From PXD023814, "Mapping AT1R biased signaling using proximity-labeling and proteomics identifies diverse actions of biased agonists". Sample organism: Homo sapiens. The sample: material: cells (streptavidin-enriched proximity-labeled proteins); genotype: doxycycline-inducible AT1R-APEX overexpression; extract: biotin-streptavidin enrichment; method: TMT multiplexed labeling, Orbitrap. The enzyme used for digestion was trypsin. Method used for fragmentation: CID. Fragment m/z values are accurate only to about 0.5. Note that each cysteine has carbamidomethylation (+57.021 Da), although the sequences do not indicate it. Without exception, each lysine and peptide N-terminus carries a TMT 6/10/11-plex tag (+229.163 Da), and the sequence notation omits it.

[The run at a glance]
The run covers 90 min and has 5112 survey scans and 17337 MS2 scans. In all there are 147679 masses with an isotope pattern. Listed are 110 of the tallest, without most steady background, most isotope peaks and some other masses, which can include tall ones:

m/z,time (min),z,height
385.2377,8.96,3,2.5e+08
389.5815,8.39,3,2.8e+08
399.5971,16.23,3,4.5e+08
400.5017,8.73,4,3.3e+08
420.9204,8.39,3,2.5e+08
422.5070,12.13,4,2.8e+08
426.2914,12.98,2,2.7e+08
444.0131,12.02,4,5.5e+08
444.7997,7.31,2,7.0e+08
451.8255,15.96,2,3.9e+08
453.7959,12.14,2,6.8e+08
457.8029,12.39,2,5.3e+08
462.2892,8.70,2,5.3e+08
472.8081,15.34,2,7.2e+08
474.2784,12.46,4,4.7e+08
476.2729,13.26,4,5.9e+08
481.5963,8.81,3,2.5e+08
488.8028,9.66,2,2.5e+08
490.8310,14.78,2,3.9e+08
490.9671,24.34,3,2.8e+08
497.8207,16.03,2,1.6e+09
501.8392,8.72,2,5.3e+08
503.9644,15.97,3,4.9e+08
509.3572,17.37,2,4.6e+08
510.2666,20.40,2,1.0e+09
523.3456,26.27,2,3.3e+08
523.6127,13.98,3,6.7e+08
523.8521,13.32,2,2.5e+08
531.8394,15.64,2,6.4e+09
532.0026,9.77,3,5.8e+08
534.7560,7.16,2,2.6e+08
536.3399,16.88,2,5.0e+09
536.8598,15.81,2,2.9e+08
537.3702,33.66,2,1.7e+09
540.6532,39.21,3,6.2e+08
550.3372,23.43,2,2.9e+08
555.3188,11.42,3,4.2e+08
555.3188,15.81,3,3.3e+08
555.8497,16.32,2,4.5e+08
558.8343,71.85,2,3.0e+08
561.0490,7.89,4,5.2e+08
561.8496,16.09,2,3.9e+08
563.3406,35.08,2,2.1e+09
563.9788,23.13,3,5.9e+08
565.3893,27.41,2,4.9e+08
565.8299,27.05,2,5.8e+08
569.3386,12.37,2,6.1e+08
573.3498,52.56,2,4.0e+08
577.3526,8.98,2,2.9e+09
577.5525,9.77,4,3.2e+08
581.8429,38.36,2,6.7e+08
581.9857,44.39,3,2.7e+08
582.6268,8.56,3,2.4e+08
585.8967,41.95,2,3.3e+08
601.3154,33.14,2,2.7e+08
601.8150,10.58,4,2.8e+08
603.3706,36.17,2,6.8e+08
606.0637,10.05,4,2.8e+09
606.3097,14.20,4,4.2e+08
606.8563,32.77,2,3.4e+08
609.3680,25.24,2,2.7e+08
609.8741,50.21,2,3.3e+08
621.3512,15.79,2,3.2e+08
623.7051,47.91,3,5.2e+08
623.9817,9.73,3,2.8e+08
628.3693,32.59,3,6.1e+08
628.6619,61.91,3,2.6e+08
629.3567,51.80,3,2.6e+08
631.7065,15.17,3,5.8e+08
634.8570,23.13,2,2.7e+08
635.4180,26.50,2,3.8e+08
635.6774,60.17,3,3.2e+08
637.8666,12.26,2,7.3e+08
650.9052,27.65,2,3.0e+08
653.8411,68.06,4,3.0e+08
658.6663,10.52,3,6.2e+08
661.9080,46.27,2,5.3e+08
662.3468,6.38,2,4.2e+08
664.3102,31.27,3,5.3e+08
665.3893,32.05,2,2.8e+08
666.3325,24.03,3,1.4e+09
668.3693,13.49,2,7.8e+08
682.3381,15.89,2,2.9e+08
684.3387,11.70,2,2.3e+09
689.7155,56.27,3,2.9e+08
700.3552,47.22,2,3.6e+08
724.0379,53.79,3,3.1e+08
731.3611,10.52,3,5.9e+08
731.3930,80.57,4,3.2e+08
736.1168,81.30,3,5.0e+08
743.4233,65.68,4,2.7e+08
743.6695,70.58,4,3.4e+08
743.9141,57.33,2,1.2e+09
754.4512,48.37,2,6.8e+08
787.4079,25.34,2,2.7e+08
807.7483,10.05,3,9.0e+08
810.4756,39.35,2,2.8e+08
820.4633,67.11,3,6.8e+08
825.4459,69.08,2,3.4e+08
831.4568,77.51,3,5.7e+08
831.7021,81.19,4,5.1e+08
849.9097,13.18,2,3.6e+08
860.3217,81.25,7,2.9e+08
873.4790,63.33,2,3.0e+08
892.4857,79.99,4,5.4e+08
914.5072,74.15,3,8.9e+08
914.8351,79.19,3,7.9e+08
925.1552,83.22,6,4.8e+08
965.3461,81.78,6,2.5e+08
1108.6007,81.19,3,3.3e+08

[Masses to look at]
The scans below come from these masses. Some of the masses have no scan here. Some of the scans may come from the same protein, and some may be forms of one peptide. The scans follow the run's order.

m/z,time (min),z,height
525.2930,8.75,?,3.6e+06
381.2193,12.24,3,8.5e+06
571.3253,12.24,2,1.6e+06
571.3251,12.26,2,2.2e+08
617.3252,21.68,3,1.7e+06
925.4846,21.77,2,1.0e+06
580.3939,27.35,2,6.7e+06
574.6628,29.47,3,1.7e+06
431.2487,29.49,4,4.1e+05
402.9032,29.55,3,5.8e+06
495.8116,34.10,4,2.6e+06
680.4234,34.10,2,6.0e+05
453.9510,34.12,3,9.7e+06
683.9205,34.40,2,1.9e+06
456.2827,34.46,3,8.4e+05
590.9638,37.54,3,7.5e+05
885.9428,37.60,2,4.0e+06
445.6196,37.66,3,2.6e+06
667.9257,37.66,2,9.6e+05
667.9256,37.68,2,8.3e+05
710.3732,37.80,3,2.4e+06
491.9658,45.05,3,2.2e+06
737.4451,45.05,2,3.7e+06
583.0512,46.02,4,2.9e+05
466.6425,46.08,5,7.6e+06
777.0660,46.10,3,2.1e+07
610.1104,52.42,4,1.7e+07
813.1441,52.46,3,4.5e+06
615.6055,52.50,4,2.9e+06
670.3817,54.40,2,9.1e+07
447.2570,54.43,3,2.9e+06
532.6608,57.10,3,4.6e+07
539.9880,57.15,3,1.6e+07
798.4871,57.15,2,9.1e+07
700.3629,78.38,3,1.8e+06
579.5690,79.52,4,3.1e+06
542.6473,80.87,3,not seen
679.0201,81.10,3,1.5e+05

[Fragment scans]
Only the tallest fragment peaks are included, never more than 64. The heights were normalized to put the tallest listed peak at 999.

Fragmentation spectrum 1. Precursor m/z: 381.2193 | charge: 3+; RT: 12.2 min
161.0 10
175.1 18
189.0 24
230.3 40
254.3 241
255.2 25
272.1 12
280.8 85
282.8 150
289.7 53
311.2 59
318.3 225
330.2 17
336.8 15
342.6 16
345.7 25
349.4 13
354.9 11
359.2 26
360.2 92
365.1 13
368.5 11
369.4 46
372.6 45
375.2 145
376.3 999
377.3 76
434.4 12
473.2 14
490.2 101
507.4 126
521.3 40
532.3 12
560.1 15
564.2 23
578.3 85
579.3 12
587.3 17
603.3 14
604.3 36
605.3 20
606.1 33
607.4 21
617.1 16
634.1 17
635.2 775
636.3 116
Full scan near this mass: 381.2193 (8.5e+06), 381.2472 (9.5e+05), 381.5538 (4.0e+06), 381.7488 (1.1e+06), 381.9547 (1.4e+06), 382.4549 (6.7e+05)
Peak assignments: 254.3 -> y2++ | 280.8 -> b4-H2O++ | 282.8 -> y3++ | 289.7 -> b4++ | 311.2 -> y4++ | 318.3 -> b5++ | 359.2 -> y1-NH3 | 376.3 -> y1 | 377.3 -> y1 isotope | 490.2 -> y2-NH3 | 507.4 -> y2 | 521.3 -> b3 | 564.2 -> y3 | 578.3 -> b4 | 579.3 -> b4 isotope | 604.3 -> y4-NH3 | 635.2 -> b5 | 636.3 -> b5 isotope
Ranked matches:
1. GFSGGMK (0.98)

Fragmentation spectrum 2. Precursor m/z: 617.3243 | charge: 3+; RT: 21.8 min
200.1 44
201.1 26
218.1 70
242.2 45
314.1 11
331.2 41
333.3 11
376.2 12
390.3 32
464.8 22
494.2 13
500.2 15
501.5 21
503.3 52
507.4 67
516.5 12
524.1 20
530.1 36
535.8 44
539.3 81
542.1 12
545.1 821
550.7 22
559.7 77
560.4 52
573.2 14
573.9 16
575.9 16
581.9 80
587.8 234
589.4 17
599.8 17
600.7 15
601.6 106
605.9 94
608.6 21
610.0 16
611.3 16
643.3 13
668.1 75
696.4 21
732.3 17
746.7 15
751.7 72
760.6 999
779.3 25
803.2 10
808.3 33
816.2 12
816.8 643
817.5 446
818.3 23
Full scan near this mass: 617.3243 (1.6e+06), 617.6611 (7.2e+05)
Peak assignments: 200.1 -> y2-H2O | 218.1 -> y2 | 331.2 -> y3 | 390.3 -> b5++ | 503.3 -> b7++ | 601.6 -> b9-H2O++ | 668.1 -> b10++ | 696.4 -> b11++ | 760.6 -> b12++ | 779.3 -> b5 | 816.8 -> b13++
Ranked matches:
1. IHNANPELTDGQIQA (0.99)

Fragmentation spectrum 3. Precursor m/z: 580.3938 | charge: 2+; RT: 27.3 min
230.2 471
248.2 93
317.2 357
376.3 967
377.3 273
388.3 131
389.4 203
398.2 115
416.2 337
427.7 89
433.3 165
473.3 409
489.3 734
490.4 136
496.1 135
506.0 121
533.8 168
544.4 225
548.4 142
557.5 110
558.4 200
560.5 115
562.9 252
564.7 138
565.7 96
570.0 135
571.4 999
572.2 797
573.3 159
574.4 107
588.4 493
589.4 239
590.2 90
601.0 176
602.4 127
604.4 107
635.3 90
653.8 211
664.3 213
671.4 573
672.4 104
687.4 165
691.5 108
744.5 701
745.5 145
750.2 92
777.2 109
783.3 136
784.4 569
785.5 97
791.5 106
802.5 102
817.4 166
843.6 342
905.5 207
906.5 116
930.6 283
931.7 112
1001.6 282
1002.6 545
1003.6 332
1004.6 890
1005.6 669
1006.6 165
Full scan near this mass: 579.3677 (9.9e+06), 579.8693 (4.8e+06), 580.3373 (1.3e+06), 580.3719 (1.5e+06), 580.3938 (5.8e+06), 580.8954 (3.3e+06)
Peak assignments: 317.2 -> b1 | 376.3 -> y1 | 377.3 -> y1 isotope | 388.3 -> a2 | 398.2 -> b2-H2O | 416.2 -> b2 | 473.3 -> b3 | 489.3 -> y2 | 490.4 -> y2 isotope | 571.4 -> p-H2O++ | 588.4 -> y3 | 589.4 -> y3 isotope | 671.4 -> b5 | 672.4 -> b5 isotope | 687.4 -> y4 | 744.5 -> y5 | 745.5 -> y5 isotope | 784.4 -> b6 | 785.5 -> b6 isotope | 843.6 -> y6
Ranked matches:
1. SVGVVLK (0.99)

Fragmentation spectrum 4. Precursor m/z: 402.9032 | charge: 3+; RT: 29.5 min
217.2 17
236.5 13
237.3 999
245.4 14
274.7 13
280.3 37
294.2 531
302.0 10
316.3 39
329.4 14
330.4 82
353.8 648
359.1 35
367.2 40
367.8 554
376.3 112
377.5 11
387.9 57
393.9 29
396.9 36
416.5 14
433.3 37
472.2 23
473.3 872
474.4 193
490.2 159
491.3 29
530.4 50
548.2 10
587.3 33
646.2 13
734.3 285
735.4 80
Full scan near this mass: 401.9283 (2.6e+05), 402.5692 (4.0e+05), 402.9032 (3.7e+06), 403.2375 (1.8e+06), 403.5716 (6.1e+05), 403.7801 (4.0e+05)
Peak assignments: 237.3 -> b2++ | 367.8 -> y5++ | 376.3 -> y1 | 377.5 -> y1 isotope | 387.9 -> b5++ | 433.3 -> y2 | 473.3 -> b2 | 474.4 -> b2 isotope | 490.2 -> y3 | 491.3 -> y3 isotope | 734.3 -> y5 | 735.4 -> y5 isotope
Ranked matches:
1. QDLMGGK (0.80)
2. GADLMNK (0.05)
More than one sequence is compatible with the scan.

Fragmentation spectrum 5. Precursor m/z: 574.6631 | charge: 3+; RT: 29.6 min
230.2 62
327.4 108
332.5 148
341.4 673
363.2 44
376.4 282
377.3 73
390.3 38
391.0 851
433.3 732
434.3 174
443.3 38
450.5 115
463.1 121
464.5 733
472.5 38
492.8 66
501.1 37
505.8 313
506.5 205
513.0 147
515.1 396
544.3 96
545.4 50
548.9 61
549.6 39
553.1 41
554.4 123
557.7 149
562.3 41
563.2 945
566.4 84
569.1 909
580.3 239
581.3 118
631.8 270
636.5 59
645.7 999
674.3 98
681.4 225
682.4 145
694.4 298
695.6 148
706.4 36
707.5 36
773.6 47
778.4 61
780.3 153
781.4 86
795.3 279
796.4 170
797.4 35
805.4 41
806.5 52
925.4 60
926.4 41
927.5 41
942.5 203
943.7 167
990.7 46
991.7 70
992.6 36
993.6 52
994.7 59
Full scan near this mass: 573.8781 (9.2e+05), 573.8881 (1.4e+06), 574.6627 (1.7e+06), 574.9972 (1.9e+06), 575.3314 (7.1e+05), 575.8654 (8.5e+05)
Peak assignments: 341.4 -> b4++ | 376.4 -> y1 | 377.3 -> y1 isotope | 391.0 -> b5++ | 433.3 -> y2 | 434.3 -> y2 isotope | 464.5 -> b6++ | 505.8 -> b7-H2O++ | 515.1 -> b7++ | 544.3 -> b3 | 580.3 -> y3 | 581.3 -> y3 isotope | 645.7 -> b9++ | 681.4 -> b4 | 694.4 -> y4 | 695.6 -> y4 isotope | 778.4 -> y5-NH3 | 780.3 -> b5 | 781.4 -> b5 isotope | 795.3 -> y5 | 796.4 -> y5 isotope | 942.5 -> y6
Ranked matches:
1. QVSHVFTNFGK (0.99)

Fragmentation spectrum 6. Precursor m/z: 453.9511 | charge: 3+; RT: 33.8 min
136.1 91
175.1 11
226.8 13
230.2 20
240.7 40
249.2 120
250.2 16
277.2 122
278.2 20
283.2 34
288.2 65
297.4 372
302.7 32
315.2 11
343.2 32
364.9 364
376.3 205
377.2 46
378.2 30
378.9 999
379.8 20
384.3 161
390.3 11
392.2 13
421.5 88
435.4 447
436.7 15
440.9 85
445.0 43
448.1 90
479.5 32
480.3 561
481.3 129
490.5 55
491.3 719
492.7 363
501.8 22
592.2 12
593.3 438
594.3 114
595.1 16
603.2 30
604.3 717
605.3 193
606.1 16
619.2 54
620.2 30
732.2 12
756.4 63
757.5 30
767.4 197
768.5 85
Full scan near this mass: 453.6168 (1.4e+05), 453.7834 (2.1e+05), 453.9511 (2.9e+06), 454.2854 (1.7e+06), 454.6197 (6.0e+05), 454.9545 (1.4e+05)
Peak assignments: 136.1 -> immonium Y | 240.7 -> b2++ | 297.4 -> b3++ | 302.7 -> y3++ | 343.2 -> b1 | 376.3 -> y1 | 377.2 -> y1 isotope | 378.9 -> b4++ | 384.3 -> y4++ | 435.4 -> b5++ | 440.9 -> y5++ | 448.1 -> p-H2O+++ | 480.3 -> b2 | 481.3 -> b2 isotope | 491.3 -> y2 | 492.7 -> b6++ | 593.3 -> b3 | 594.3 -> b3 isotope | 604.3 -> y3 | 605.3 -> y3 isotope | 756.4 -> b4 | 757.5 -> b4 isotope | 767.4 -> y4 | 768.5 -> y4 isotope
Ranked matches:
1. IHIYLDK (0.99)

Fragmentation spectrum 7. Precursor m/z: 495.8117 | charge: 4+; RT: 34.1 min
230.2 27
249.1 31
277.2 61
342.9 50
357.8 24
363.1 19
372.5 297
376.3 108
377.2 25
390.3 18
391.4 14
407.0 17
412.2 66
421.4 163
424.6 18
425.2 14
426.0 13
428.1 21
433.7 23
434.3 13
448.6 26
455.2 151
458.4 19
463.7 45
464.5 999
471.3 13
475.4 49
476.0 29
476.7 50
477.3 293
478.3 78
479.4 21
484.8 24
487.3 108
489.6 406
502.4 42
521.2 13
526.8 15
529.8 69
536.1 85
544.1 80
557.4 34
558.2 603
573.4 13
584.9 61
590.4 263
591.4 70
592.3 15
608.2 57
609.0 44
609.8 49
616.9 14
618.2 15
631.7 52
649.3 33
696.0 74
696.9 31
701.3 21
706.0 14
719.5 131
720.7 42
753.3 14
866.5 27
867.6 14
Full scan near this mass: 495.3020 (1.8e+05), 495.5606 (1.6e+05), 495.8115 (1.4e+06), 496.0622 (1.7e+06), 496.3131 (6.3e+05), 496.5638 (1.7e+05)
Peak assignments: 372.5 -> b6+++ | 376.3 -> y1 | 377.2 -> y1 isotope | 421.4 -> b7+++ | 464.5 -> b8+++ | 477.3 -> y2 | 478.3 -> y2 isotope | 489.6 -> b5++ | 502.4 -> y6++ | 536.1 -> b10+++ | 558.2 -> b6++ | 590.4 -> y3 | 591.4 -> y3 isotope | 696.0 -> b8++ | 719.5 -> y4 | 866.5 -> y5 | 867.6 -> y5 isotope
Ranked matches:
1. PKPPVHFEITK (0.99)

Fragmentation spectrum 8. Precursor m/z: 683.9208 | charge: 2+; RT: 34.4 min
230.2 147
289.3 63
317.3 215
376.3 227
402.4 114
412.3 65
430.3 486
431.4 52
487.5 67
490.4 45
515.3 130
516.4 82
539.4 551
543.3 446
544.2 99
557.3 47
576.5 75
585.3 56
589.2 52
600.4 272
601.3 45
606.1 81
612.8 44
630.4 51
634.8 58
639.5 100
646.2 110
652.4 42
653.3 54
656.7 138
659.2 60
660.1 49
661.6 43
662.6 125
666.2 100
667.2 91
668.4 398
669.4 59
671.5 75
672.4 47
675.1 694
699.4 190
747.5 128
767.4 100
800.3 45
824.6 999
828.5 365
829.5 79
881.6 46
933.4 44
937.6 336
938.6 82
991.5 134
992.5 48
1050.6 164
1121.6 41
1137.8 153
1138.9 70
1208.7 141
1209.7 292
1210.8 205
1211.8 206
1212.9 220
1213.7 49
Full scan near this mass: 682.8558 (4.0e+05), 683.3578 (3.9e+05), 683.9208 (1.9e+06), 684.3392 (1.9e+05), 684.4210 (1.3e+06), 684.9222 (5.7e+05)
Peak assignments: 289.3 -> a1 | 317.3 -> b1 | 376.3 -> y1 | 402.4 -> a2 | 412.3 -> b2-H2O | 430.3 -> b2 | 431.4 -> b2 isotope | 515.3 -> a3 | 539.4 -> y2 | 543.3 -> b3 | 544.2 -> b3 isotope | 600.4 -> b4 | 601.3 -> b4 isotope | 668.4 -> y3 | 669.4 -> y3 isotope | 671.5 -> a5 | 675.1 -> p-H2O++ | 699.4 -> b5 | 767.4 -> y4 | 824.6 -> y5 | 828.5 -> b6 | 829.5 -> b6 isotope | 937.6 -> y6 | 938.6 -> y6 isotope | 991.5 -> b7 | 992.5 -> b7 isotope | 1050.6 -> y7
Ranked matches:
1. SLIGVEYK (0.99)

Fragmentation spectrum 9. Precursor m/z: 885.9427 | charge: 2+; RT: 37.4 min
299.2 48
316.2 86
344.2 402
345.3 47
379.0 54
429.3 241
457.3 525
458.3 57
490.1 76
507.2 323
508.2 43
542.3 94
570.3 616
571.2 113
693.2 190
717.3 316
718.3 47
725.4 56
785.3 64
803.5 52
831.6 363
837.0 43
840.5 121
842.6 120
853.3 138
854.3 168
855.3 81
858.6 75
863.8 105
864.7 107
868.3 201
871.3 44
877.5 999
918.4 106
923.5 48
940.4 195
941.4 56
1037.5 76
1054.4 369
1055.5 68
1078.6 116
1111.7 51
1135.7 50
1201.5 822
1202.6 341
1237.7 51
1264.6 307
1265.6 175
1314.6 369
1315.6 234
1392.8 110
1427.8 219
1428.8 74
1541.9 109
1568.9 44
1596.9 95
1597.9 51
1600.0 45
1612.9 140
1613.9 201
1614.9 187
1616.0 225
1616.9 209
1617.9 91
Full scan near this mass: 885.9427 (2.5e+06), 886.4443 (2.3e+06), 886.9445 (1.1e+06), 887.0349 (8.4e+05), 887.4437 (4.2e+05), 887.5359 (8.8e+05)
Peak assignments: 316.2 -> a1 | 344.2 -> b1 | 379.0 -> y3 | 429.3 -> a2 | 457.3 -> b2 | 458.3 -> b2 isotope | 490.1 -> y4-NH3 | 507.2 -> y4 | 508.2 -> y4 isotope | 542.3 -> a3 | 570.3 -> b3 | 571.2 -> b3 isotope | 693.2 -> y6 | 717.3 -> b4 | 718.3 -> b4 isotope | 803.5 -> a5 | 831.6 -> b5 | 853.3 -> y7 | 918.4 -> b6 | 923.5 -> y8-NH3 | 940.4 -> y8 | 941.4 -> y8 isotope | 1037.5 -> y9-NH3 | 1054.4 -> y9 | 1055.5 -> y9 isotope | 1078.6 -> b7 | 1135.7 -> b8 | 1201.5 -> y10 | 1202.6 -> y10 isotope | 1264.6 -> b9 | 1265.6 -> b9 isotope | 1314.6 -> y11 | 1315.6 -> y11 isotope | 1392.8 -> b10 | 1427.8 -> y12 | 1428.8 -> y12 isotope | 1568.9 -> a12 | 1596.9 -> b12 | 1597.9 -> b12 isotope
Ranked matches:
1. NLIFNSCGEQGFR (0.99)

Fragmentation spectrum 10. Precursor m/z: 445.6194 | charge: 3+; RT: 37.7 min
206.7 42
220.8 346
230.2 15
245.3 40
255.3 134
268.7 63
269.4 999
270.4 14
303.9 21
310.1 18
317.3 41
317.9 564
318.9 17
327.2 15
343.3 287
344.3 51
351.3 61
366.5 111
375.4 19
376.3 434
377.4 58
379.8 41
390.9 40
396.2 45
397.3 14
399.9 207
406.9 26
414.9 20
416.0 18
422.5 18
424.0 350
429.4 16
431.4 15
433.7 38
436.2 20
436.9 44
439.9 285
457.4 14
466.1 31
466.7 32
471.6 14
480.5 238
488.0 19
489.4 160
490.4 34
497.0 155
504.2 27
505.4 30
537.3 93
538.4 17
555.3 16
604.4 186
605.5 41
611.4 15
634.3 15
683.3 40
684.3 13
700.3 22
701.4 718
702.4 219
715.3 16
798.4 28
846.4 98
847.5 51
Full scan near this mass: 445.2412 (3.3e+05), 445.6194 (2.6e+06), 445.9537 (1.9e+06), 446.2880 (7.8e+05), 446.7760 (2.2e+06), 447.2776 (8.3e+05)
Peak assignments: 220.8 -> b2++ | 245.3 -> y2++ | 269.4 -> b3++ | 317.9 -> b4++ | 343.3 -> b1 | 351.3 -> y4++ | 366.5 -> b5++ | 376.3 -> y1 | 377.4 -> y1 isotope | 399.9 -> y5++ | 414.9 -> b6-H2O++ | 424.0 -> b6++ | 480.5 -> b7++ | 489.4 -> y2 | 490.4 -> y2 isotope | 497.0 -> y7++ | 537.3 -> b3 | 538.4 -> b3 isotope | 604.4 -> y3 | 605.5 -> y3 isotope | 701.4 -> y4 | 702.4 -> y4 isotope | 798.4 -> y5 | 846.4 -> b6 | 847.5 -> b6 isotope
Ranked matches:
1. LPPPPDIK (0.99)

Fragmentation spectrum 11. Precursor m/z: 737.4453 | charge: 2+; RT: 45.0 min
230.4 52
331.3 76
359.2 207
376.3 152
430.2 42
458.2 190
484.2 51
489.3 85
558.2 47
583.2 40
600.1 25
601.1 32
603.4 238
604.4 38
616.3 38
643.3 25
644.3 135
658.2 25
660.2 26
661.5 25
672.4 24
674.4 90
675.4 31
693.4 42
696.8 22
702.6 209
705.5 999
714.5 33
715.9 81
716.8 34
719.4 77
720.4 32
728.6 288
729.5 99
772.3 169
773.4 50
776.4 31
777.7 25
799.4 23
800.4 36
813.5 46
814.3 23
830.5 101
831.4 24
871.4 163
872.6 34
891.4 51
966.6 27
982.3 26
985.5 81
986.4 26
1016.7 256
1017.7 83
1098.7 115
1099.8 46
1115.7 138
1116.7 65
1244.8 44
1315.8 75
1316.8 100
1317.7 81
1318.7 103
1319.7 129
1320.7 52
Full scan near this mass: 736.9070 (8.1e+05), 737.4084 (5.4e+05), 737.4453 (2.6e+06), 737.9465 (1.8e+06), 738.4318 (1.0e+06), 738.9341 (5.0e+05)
Peak assignments: 331.3 -> a1 | 359.2 -> b1 | 376.3 -> y1 | 430.2 -> a2 | 458.2 -> b2 | 489.3 -> y2 | 603.4 -> y3 | 604.4 -> y3 isotope | 616.3 -> a3 | 644.3 -> b3 | 702.6 -> y4 | 728.6 -> p-H2O++ | 772.3 -> b4 | 773.4 -> b4 isotope | 813.5 -> y5-NH3 | 814.3 -> y5-NH3 isotope | 830.5 -> y5 | 831.4 -> y5 isotope | 871.4 -> b5 | 872.6 -> b5 isotope | 985.5 -> b6 | 986.4 -> b6 isotope | 1016.7 -> y6 | 1017.7 -> y6 isotope | 1098.7 -> b7 | 1099.8 -> b7 isotope | 1115.7 -> y7 | 1116.7 -> y7 isotope
Ranked matches:
1. EVWQVNLK (0.99)

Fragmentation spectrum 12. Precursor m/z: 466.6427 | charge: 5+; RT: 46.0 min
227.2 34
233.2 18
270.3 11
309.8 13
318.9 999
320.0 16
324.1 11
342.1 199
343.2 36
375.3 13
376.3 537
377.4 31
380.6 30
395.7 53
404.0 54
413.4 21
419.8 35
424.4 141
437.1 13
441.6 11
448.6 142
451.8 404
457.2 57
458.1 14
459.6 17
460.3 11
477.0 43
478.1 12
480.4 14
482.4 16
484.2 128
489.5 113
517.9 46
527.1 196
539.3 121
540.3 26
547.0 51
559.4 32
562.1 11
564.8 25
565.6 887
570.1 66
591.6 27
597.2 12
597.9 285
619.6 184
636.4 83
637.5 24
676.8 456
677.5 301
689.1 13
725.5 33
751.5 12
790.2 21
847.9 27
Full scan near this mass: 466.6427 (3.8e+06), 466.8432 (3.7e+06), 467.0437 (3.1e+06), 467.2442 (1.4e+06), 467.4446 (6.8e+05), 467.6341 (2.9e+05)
Peak assignments: 318.9 -> y3++ | 376.3 -> y1 | 377.4 -> y1 isotope | 451.8 -> b9+++ | 484.2 -> b10+++ | 489.5 -> y6++ | 527.1 -> b11+++ | 539.3 -> y2 | 540.3 -> y2 isotope | 547.0 -> y7++ | 565.6 -> b12+++ | 570.1 -> b7++ | 597.9 -> b13+++ | 619.6 -> b8++ | 636.4 -> y3 | 637.5 -> y3 isotope | 676.8 -> b9++
Ranked matches:
1. HMFHVAWVDPEDPYK (0.99)

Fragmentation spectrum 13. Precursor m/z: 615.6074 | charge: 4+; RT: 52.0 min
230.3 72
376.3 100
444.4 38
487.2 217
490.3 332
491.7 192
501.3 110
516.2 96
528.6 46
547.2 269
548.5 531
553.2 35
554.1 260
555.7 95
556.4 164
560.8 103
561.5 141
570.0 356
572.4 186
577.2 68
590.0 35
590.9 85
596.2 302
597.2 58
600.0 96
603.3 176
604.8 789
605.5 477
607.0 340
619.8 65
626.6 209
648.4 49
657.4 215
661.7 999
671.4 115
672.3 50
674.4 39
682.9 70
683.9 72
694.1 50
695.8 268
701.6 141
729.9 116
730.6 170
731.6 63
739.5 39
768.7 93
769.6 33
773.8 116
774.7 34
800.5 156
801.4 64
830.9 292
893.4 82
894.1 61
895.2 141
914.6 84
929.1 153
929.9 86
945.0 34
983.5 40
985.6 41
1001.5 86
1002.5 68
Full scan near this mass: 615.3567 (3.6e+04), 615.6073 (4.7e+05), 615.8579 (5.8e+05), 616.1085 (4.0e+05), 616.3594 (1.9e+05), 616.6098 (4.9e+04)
Peak assignments: no assignments
Ranked matches: unidentified

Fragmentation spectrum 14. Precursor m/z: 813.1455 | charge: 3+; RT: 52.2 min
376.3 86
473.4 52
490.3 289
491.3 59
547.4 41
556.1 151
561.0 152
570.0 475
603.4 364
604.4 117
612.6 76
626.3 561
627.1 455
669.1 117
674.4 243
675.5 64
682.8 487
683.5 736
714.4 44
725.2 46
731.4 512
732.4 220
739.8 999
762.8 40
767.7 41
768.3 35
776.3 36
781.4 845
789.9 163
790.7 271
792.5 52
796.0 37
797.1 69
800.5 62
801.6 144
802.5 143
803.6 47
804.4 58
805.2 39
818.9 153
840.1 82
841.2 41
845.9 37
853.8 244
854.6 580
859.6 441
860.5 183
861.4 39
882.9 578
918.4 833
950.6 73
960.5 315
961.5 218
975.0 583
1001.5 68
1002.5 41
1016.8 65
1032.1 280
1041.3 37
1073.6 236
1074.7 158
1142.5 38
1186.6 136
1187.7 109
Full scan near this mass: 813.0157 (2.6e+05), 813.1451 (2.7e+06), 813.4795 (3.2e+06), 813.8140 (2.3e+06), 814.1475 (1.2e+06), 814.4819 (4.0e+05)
Peak assignments: 376.3 -> y1 | 490.3 -> y2 | 491.3 -> y2 isotope | 570.0 -> b8++ | 603.4 -> y3 | 604.4 -> y3 isotope | 626.3 -> b9++ | 674.4 -> y4 | 675.5 -> y4 isotope | 682.8 -> b10++ | 714.4 -> y5-NH3 | 731.4 -> y5 | 732.4 -> y5 isotope | 739.8 -> b11++ | 789.9 -> b12++ | 800.5 -> b5 | 802.5 -> y6 | 803.6 -> y6 isotope | 853.8 -> b14++ | 859.6 -> y7 | 860.5 -> y7 isotope | 882.9 -> b15++ | 918.4 -> b16++ | 960.5 -> y8 | 961.5 -> y8 isotope | 975.0 -> b17++ | 1001.5 -> b7 | 1002.5 -> b7 isotope | 1073.6 -> y9 | 1074.7 -> y9 isotope | 1186.6 -> y10 | 1187.7 -> y10 isotope
Ranked matches:
1. TIQVENSHLILTGAGALNK (0.99)

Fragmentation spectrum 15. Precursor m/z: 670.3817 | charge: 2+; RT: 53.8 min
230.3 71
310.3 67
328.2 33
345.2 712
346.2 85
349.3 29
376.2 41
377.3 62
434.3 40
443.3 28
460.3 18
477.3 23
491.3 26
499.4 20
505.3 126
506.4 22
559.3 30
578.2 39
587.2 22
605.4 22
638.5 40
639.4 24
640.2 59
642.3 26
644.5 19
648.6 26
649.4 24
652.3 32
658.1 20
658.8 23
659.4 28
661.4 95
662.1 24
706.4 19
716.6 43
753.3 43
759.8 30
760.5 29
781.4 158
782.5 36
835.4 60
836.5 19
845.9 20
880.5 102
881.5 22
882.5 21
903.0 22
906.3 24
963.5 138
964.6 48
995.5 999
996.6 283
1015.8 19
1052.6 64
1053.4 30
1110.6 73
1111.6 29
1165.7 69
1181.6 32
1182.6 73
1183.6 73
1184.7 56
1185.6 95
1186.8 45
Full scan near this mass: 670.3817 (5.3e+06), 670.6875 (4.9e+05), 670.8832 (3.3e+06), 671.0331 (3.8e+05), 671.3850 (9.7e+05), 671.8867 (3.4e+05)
Peak assignments: 345.2 -> y3 | 349.3 -> a1 | 377.3 -> b1 | 434.3 -> b2 | 443.3 -> y4-NH3 | 460.3 -> y4 | 477.3 -> a3 | 505.3 -> b3 | 506.4 -> b3 isotope | 559.3 -> y5 | 661.4 -> p-H2O++ | 781.4 -> b5 | 782.5 -> b5 isotope | 835.4 -> y7 | 836.5 -> y7 isotope | 880.5 -> b6 | 881.5 -> b6 isotope | 963.5 -> y9 | 964.6 -> y9 isotope | 995.5 -> b7 | 996.6 -> b7 isotope | 1052.6 -> b8 | 1053.4 -> b8 isotope | 1165.7 -> b9
Ranked matches:
1. FGAYIVDGLR (0.99)

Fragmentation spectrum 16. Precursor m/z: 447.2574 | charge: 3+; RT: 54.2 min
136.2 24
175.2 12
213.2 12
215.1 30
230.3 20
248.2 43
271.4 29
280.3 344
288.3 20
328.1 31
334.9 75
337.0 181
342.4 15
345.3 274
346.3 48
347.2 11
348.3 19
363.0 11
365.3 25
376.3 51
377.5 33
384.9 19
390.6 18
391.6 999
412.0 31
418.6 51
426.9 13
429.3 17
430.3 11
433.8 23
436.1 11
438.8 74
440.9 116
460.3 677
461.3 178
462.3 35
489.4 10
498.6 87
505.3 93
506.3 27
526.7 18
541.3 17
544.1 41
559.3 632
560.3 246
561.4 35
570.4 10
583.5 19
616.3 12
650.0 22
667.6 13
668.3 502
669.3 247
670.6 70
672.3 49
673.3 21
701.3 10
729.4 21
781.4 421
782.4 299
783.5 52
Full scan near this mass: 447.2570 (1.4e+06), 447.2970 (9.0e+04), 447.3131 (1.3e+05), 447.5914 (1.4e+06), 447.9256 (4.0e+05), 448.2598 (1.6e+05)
Same neutral mass as scan 15, in a different charge state and at about the same time. Shared peaks include that scan's b3, b5, y3, y4 and y5.
Peak assignments: 136.2 -> immonium Y | 280.3 -> y5++ | 337.0 -> y6++ | 345.3 -> y3 | 391.6 -> b5++ | 440.9 -> b6++ | 460.3 -> y4 | 461.3 -> y4 isotope | 498.6 -> b7++ | 505.3 -> b3 | 506.3 -> b3 isotope | 559.3 -> y5 | 560.3 -> y5 isotope | 668.3 -> b4 | 669.3 -> b4 isotope | 672.3 -> y6 | 673.3 -> y6 isotope | 781.4 -> b5
Ranked matches:
1. FGAYIVDGLR (0.99)

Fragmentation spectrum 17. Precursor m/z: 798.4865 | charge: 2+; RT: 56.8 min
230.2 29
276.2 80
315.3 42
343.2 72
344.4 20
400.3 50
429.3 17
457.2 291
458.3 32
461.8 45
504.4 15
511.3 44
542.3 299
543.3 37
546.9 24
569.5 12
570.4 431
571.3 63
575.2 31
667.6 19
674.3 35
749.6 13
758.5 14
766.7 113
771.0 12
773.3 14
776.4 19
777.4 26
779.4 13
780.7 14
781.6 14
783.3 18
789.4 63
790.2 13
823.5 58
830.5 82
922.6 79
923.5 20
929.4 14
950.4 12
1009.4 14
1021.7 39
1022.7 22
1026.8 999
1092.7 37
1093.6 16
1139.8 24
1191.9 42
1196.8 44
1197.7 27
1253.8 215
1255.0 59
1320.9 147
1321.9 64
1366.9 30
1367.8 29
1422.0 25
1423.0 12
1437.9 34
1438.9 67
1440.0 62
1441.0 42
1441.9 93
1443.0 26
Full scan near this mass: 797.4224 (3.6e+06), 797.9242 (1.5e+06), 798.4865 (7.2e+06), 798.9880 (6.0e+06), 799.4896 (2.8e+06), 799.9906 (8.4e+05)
Peak assignments: 276.2 -> y2 | 315.3 -> a1 | 343.2 -> b1 | 400.3 -> b2 | 457.2 -> b3 | 458.3 -> b3 isotope | 504.4 -> y4 | 542.3 -> a4 | 570.4 -> b4 | 571.3 -> b4 isotope | 575.2 -> y5 | 674.3 -> y6 | 766.7 -> b6 | 789.4 -> p-H2O++ | 823.5 -> b7 | 830.5 -> y8 | 922.6 -> b8 | 923.5 -> b8 isotope | 1021.7 -> b9 | 1022.7 -> b9 isotope | 1026.8 -> y10 | 1092.7 -> b10 | 1093.6 -> b10 isotope | 1139.8 -> y11 | 1191.9 -> b11 | 1196.8 -> y12 | 1197.7 -> y12 isotope | 1253.8 -> y13 | 1255.0 -> y13 isotope | 1320.9 -> b12 | 1321.9 -> b12 isotope | 1422.0 -> b13 | 1423.0 -> b13 isotope
Ranked matches:
1. LGGIPVGVVAVETR (0.99)

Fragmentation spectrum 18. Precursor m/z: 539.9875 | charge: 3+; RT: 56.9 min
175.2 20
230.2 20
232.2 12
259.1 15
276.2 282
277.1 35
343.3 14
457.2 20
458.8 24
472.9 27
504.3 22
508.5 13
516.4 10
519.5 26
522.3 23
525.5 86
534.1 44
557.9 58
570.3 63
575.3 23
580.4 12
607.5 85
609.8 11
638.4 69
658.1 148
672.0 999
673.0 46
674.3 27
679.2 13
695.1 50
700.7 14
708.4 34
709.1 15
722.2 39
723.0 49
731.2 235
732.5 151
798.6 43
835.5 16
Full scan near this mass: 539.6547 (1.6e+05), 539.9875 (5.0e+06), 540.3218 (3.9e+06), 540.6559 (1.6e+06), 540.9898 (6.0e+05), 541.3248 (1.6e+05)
Peak assignments: no assignments
Ranked matches: unknown

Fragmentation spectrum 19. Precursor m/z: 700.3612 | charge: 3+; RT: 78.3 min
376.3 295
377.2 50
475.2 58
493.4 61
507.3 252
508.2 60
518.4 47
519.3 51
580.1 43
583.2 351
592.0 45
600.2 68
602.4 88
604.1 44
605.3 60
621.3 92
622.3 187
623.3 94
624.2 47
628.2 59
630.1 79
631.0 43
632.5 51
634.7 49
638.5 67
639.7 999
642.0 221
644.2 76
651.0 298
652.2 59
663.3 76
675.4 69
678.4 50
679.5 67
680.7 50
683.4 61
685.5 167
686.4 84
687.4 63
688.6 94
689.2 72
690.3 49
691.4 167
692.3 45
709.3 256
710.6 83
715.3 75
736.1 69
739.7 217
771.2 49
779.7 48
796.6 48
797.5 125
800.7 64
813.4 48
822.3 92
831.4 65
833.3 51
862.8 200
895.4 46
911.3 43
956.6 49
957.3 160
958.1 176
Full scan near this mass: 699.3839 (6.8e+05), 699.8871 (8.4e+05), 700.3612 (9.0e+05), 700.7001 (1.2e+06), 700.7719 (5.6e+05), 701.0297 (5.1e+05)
Peak assignments: 376.3 -> y1 | 377.2 -> y1 isotope | 507.3 -> y2 | 508.2 -> y2 isotope | 583.2 -> b8++ | 605.3 -> y3-NH3 | 621.3 -> b3 | 622.3 -> y3 | 623.3 -> y3 isotope | 639.7 -> b9++ | 691.4 -> y10++ | 709.3 -> y4 | 739.7 -> y11++ or b11++ | 822.3 -> y5 | 831.4 -> b5 | 862.8 -> b13++
Ranked matches:
1. CACPIGFELISDMK (0.99)

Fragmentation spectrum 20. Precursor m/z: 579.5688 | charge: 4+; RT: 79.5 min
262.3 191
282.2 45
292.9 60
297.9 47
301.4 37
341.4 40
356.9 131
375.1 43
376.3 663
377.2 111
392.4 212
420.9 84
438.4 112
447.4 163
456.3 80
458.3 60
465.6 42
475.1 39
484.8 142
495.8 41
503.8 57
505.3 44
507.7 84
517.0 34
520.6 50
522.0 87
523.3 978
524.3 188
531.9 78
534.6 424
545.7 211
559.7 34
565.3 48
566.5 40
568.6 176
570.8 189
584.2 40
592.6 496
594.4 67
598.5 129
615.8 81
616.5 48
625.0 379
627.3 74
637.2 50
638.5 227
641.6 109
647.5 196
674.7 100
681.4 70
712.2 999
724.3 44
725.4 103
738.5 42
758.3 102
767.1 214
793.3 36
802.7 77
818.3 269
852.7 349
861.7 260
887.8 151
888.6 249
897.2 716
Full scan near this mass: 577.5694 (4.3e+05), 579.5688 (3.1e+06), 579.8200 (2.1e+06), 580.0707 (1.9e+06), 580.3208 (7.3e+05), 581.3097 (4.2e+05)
Peak assignments: 262.3 -> y2++ | 376.3 -> y1 | 377.2 -> y1 isotope | 438.4 -> b2-H2O | 456.3 -> b2 | 505.3 -> y2-H2O | 523.3 -> y2 | 524.3 -> y2 isotope | 534.6 -> b8++ | 584.2 -> b3 | 594.4 -> y3 | 625.0 -> y8++ | 627.3 -> b9++ | 674.7 -> y9++ | 681.4 -> y4 | 712.2 -> b4 | 738.5 -> y10++ | 767.1 -> y11++ | 818.3 -> y5 | 852.7 -> b13-H2O++ | 861.7 -> b13++ | 897.2 -> b14++
Ranked matches:
1. IIQQAGQVWFPDSAFK and a sodium ion in place of a proton (+21.982 Da), position not fixed by the fragments (0.90)

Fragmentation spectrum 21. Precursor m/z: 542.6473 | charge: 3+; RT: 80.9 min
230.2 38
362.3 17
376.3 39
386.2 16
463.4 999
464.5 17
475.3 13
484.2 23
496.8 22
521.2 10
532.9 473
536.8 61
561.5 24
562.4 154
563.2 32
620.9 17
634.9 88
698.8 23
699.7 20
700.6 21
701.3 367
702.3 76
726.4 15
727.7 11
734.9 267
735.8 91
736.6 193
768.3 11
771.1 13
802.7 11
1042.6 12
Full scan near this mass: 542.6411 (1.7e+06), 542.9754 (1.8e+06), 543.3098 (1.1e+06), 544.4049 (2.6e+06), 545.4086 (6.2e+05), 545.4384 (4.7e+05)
Peak assignments: 376.3 -> y1 | 463.4 -> y5++ | 532.9 -> b8++ | 536.8 -> p-H2O+++ | 562.4 -> y2 | 563.2 -> y2 isotope | 701.3 -> b5 | 702.3 -> b5 isotope
Ranked matches:
1. GVISDILDWK, carrying a sodium ion in place of a proton (+21.982 Da) at an undetermined site (0.90)

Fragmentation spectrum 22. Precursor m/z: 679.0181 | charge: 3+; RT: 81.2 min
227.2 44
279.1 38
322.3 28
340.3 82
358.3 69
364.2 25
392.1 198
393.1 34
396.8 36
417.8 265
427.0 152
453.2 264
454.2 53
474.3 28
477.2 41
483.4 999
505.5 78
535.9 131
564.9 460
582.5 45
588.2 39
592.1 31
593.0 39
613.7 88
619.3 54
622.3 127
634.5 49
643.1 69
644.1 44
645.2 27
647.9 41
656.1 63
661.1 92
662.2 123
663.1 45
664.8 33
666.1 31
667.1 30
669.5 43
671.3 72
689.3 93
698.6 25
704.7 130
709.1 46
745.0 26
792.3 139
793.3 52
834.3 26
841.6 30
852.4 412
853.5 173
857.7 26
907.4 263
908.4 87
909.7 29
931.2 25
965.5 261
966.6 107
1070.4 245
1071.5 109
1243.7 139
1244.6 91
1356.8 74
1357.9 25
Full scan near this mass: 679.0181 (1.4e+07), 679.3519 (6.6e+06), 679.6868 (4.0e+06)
Peak assignments: 227.2 -> y3++ | 322.3 -> y2 | 340.3 -> y5++ | 396.8 -> y6++ | 427.0 -> b6++ | 453.2 -> y3 | 474.3 -> b7-H2O++ | 483.4 -> b7++ | 535.9 -> y8++ | 564.9 -> b8++ | 588.2 -> b4 | 622.3 -> b9++ | 662.2 -> y5-NH3 | 663.1 -> y5-NH3 isotope | 664.8 -> y10-H2O++ | 671.3 -> b5-H2O | 689.3 -> b5 | 792.3 -> y6 or b12++ | 834.3 -> b6-H2O | 852.4 -> b6 | 853.5 -> b6 isotope | 907.4 -> y7 | 908.4 -> y7 isotope | 965.5 -> b7 | 966.6 -> b7 isotope | 1070.4 -> y8 | 1071.5 -> y8 isotope | 1243.7 -> b9 | 1244.6 -> b9 isotope | 1356.8 -> b10 | 1357.9 -> b10 isotope
Ranked matches:
1. SLGTTYIYDIPEMFR (0.99)

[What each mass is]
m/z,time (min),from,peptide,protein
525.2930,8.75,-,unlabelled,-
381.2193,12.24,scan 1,GFSGGMK,ACACA (or a close relative)
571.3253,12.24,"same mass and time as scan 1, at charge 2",GFSGGMK,ACACA (or a close relative)
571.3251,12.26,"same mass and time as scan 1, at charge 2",GFSGGMK,ACACA (or a close relative)
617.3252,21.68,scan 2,IHNANPELTDGQIQA,ACACA
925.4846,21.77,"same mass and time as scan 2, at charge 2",IHNANPELTDGQIQA,ACACA
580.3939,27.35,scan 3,SVGVVLK,LRP6
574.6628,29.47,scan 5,QVSHVFTNFGK,FBXO17
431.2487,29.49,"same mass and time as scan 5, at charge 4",QVSHVFTNFGK,FBXO17
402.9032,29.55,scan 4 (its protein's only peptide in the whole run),QDLMGGK (uncertain),"TESK2, if the peptide is right (rests on one peptide)"
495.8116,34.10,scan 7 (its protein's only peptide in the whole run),PKPPVHFEITK,ARHGAP35 (rests on one peptide)
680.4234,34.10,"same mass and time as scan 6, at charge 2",IHIYLDK,EWSR1
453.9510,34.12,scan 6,IHIYLDK,EWSR1
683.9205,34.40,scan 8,SLIGVEYK,EPRS1
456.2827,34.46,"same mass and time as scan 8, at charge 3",SLIGVEYK,EPRS1
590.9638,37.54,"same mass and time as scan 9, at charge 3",NLIFNSCGEQGFR,FBXO17
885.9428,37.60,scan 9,NLIFNSCGEQGFR,FBXO17
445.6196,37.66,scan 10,LPPPPDIK,FXR1
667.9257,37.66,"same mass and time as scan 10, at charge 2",LPPPPDIK,FXR1
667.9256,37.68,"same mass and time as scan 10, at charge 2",LPPPPDIK,FXR1
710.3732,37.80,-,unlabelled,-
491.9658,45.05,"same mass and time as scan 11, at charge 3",EVWQVNLK,IRS2
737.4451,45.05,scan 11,EVWQVNLK,IRS2
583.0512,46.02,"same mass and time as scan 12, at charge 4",HMFHVAWVDPEDPYK,ACACA
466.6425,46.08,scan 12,HMFHVAWVDPEDPYK,ACACA
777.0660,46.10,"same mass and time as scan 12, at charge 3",HMFHVAWVDPEDPYK,ACACA
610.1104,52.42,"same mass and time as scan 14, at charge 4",TIQVENSHLILTGAGALNK,ACACA
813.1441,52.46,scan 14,TIQVENSHLILTGAGALNK,ACACA
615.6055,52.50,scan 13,unlabelled,-
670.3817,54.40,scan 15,FGAYIVDGLR,ACACA (or a close relative)
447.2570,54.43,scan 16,FGAYIVDGLR,ACACA (or a close relative)
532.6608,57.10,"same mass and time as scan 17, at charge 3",LGGIPVGVVAVETR,ACACA
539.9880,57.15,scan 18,unlabelled,-
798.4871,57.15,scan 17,LGGIPVGVVAVETR,ACACA
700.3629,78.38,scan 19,CACPIGFELISDMK,LRP6
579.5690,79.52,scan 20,"IIQQAGQVWFPDSAFK, carrying a sodium ion in place of a proton (+21.982 Da) at an undetermined site",ACACA
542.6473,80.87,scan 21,GVISDILDWK with a sodium ion in place of a proton (+21.982 Da) (unlocalised),ACACA
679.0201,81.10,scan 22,SLGTTYIYDIPEMFR,ACACA

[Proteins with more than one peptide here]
- Scans 1, 2, 12, 14, 15, 16, 17, 20, 21 and 22: 9 peptides of Acetyl-CoA carboxylase 1 (ACACA, Q13085). These scans cover residues 1592-1606, 1732-1746, 1838-1856, 1978-1991, 2010-2025, 2048-2054, 2063-2072, 2200-2209 and 2232-2246 of its 2346 residues. 2 of the peptides could also come from a close relative.
- Scans 3 and 19: 2 peptides of Low-density lipoprotein receptor-related protein 6 (LRP6, O75581). These scans cover residues 612-625 and 1047-1053 of its 1613 residues.
- Scans 5 and 9: 2 peptides of F-box only protein 17 (FBXO17, Q96EF6). These scans cover residues 108-120 and 231-241 of its 278 residues.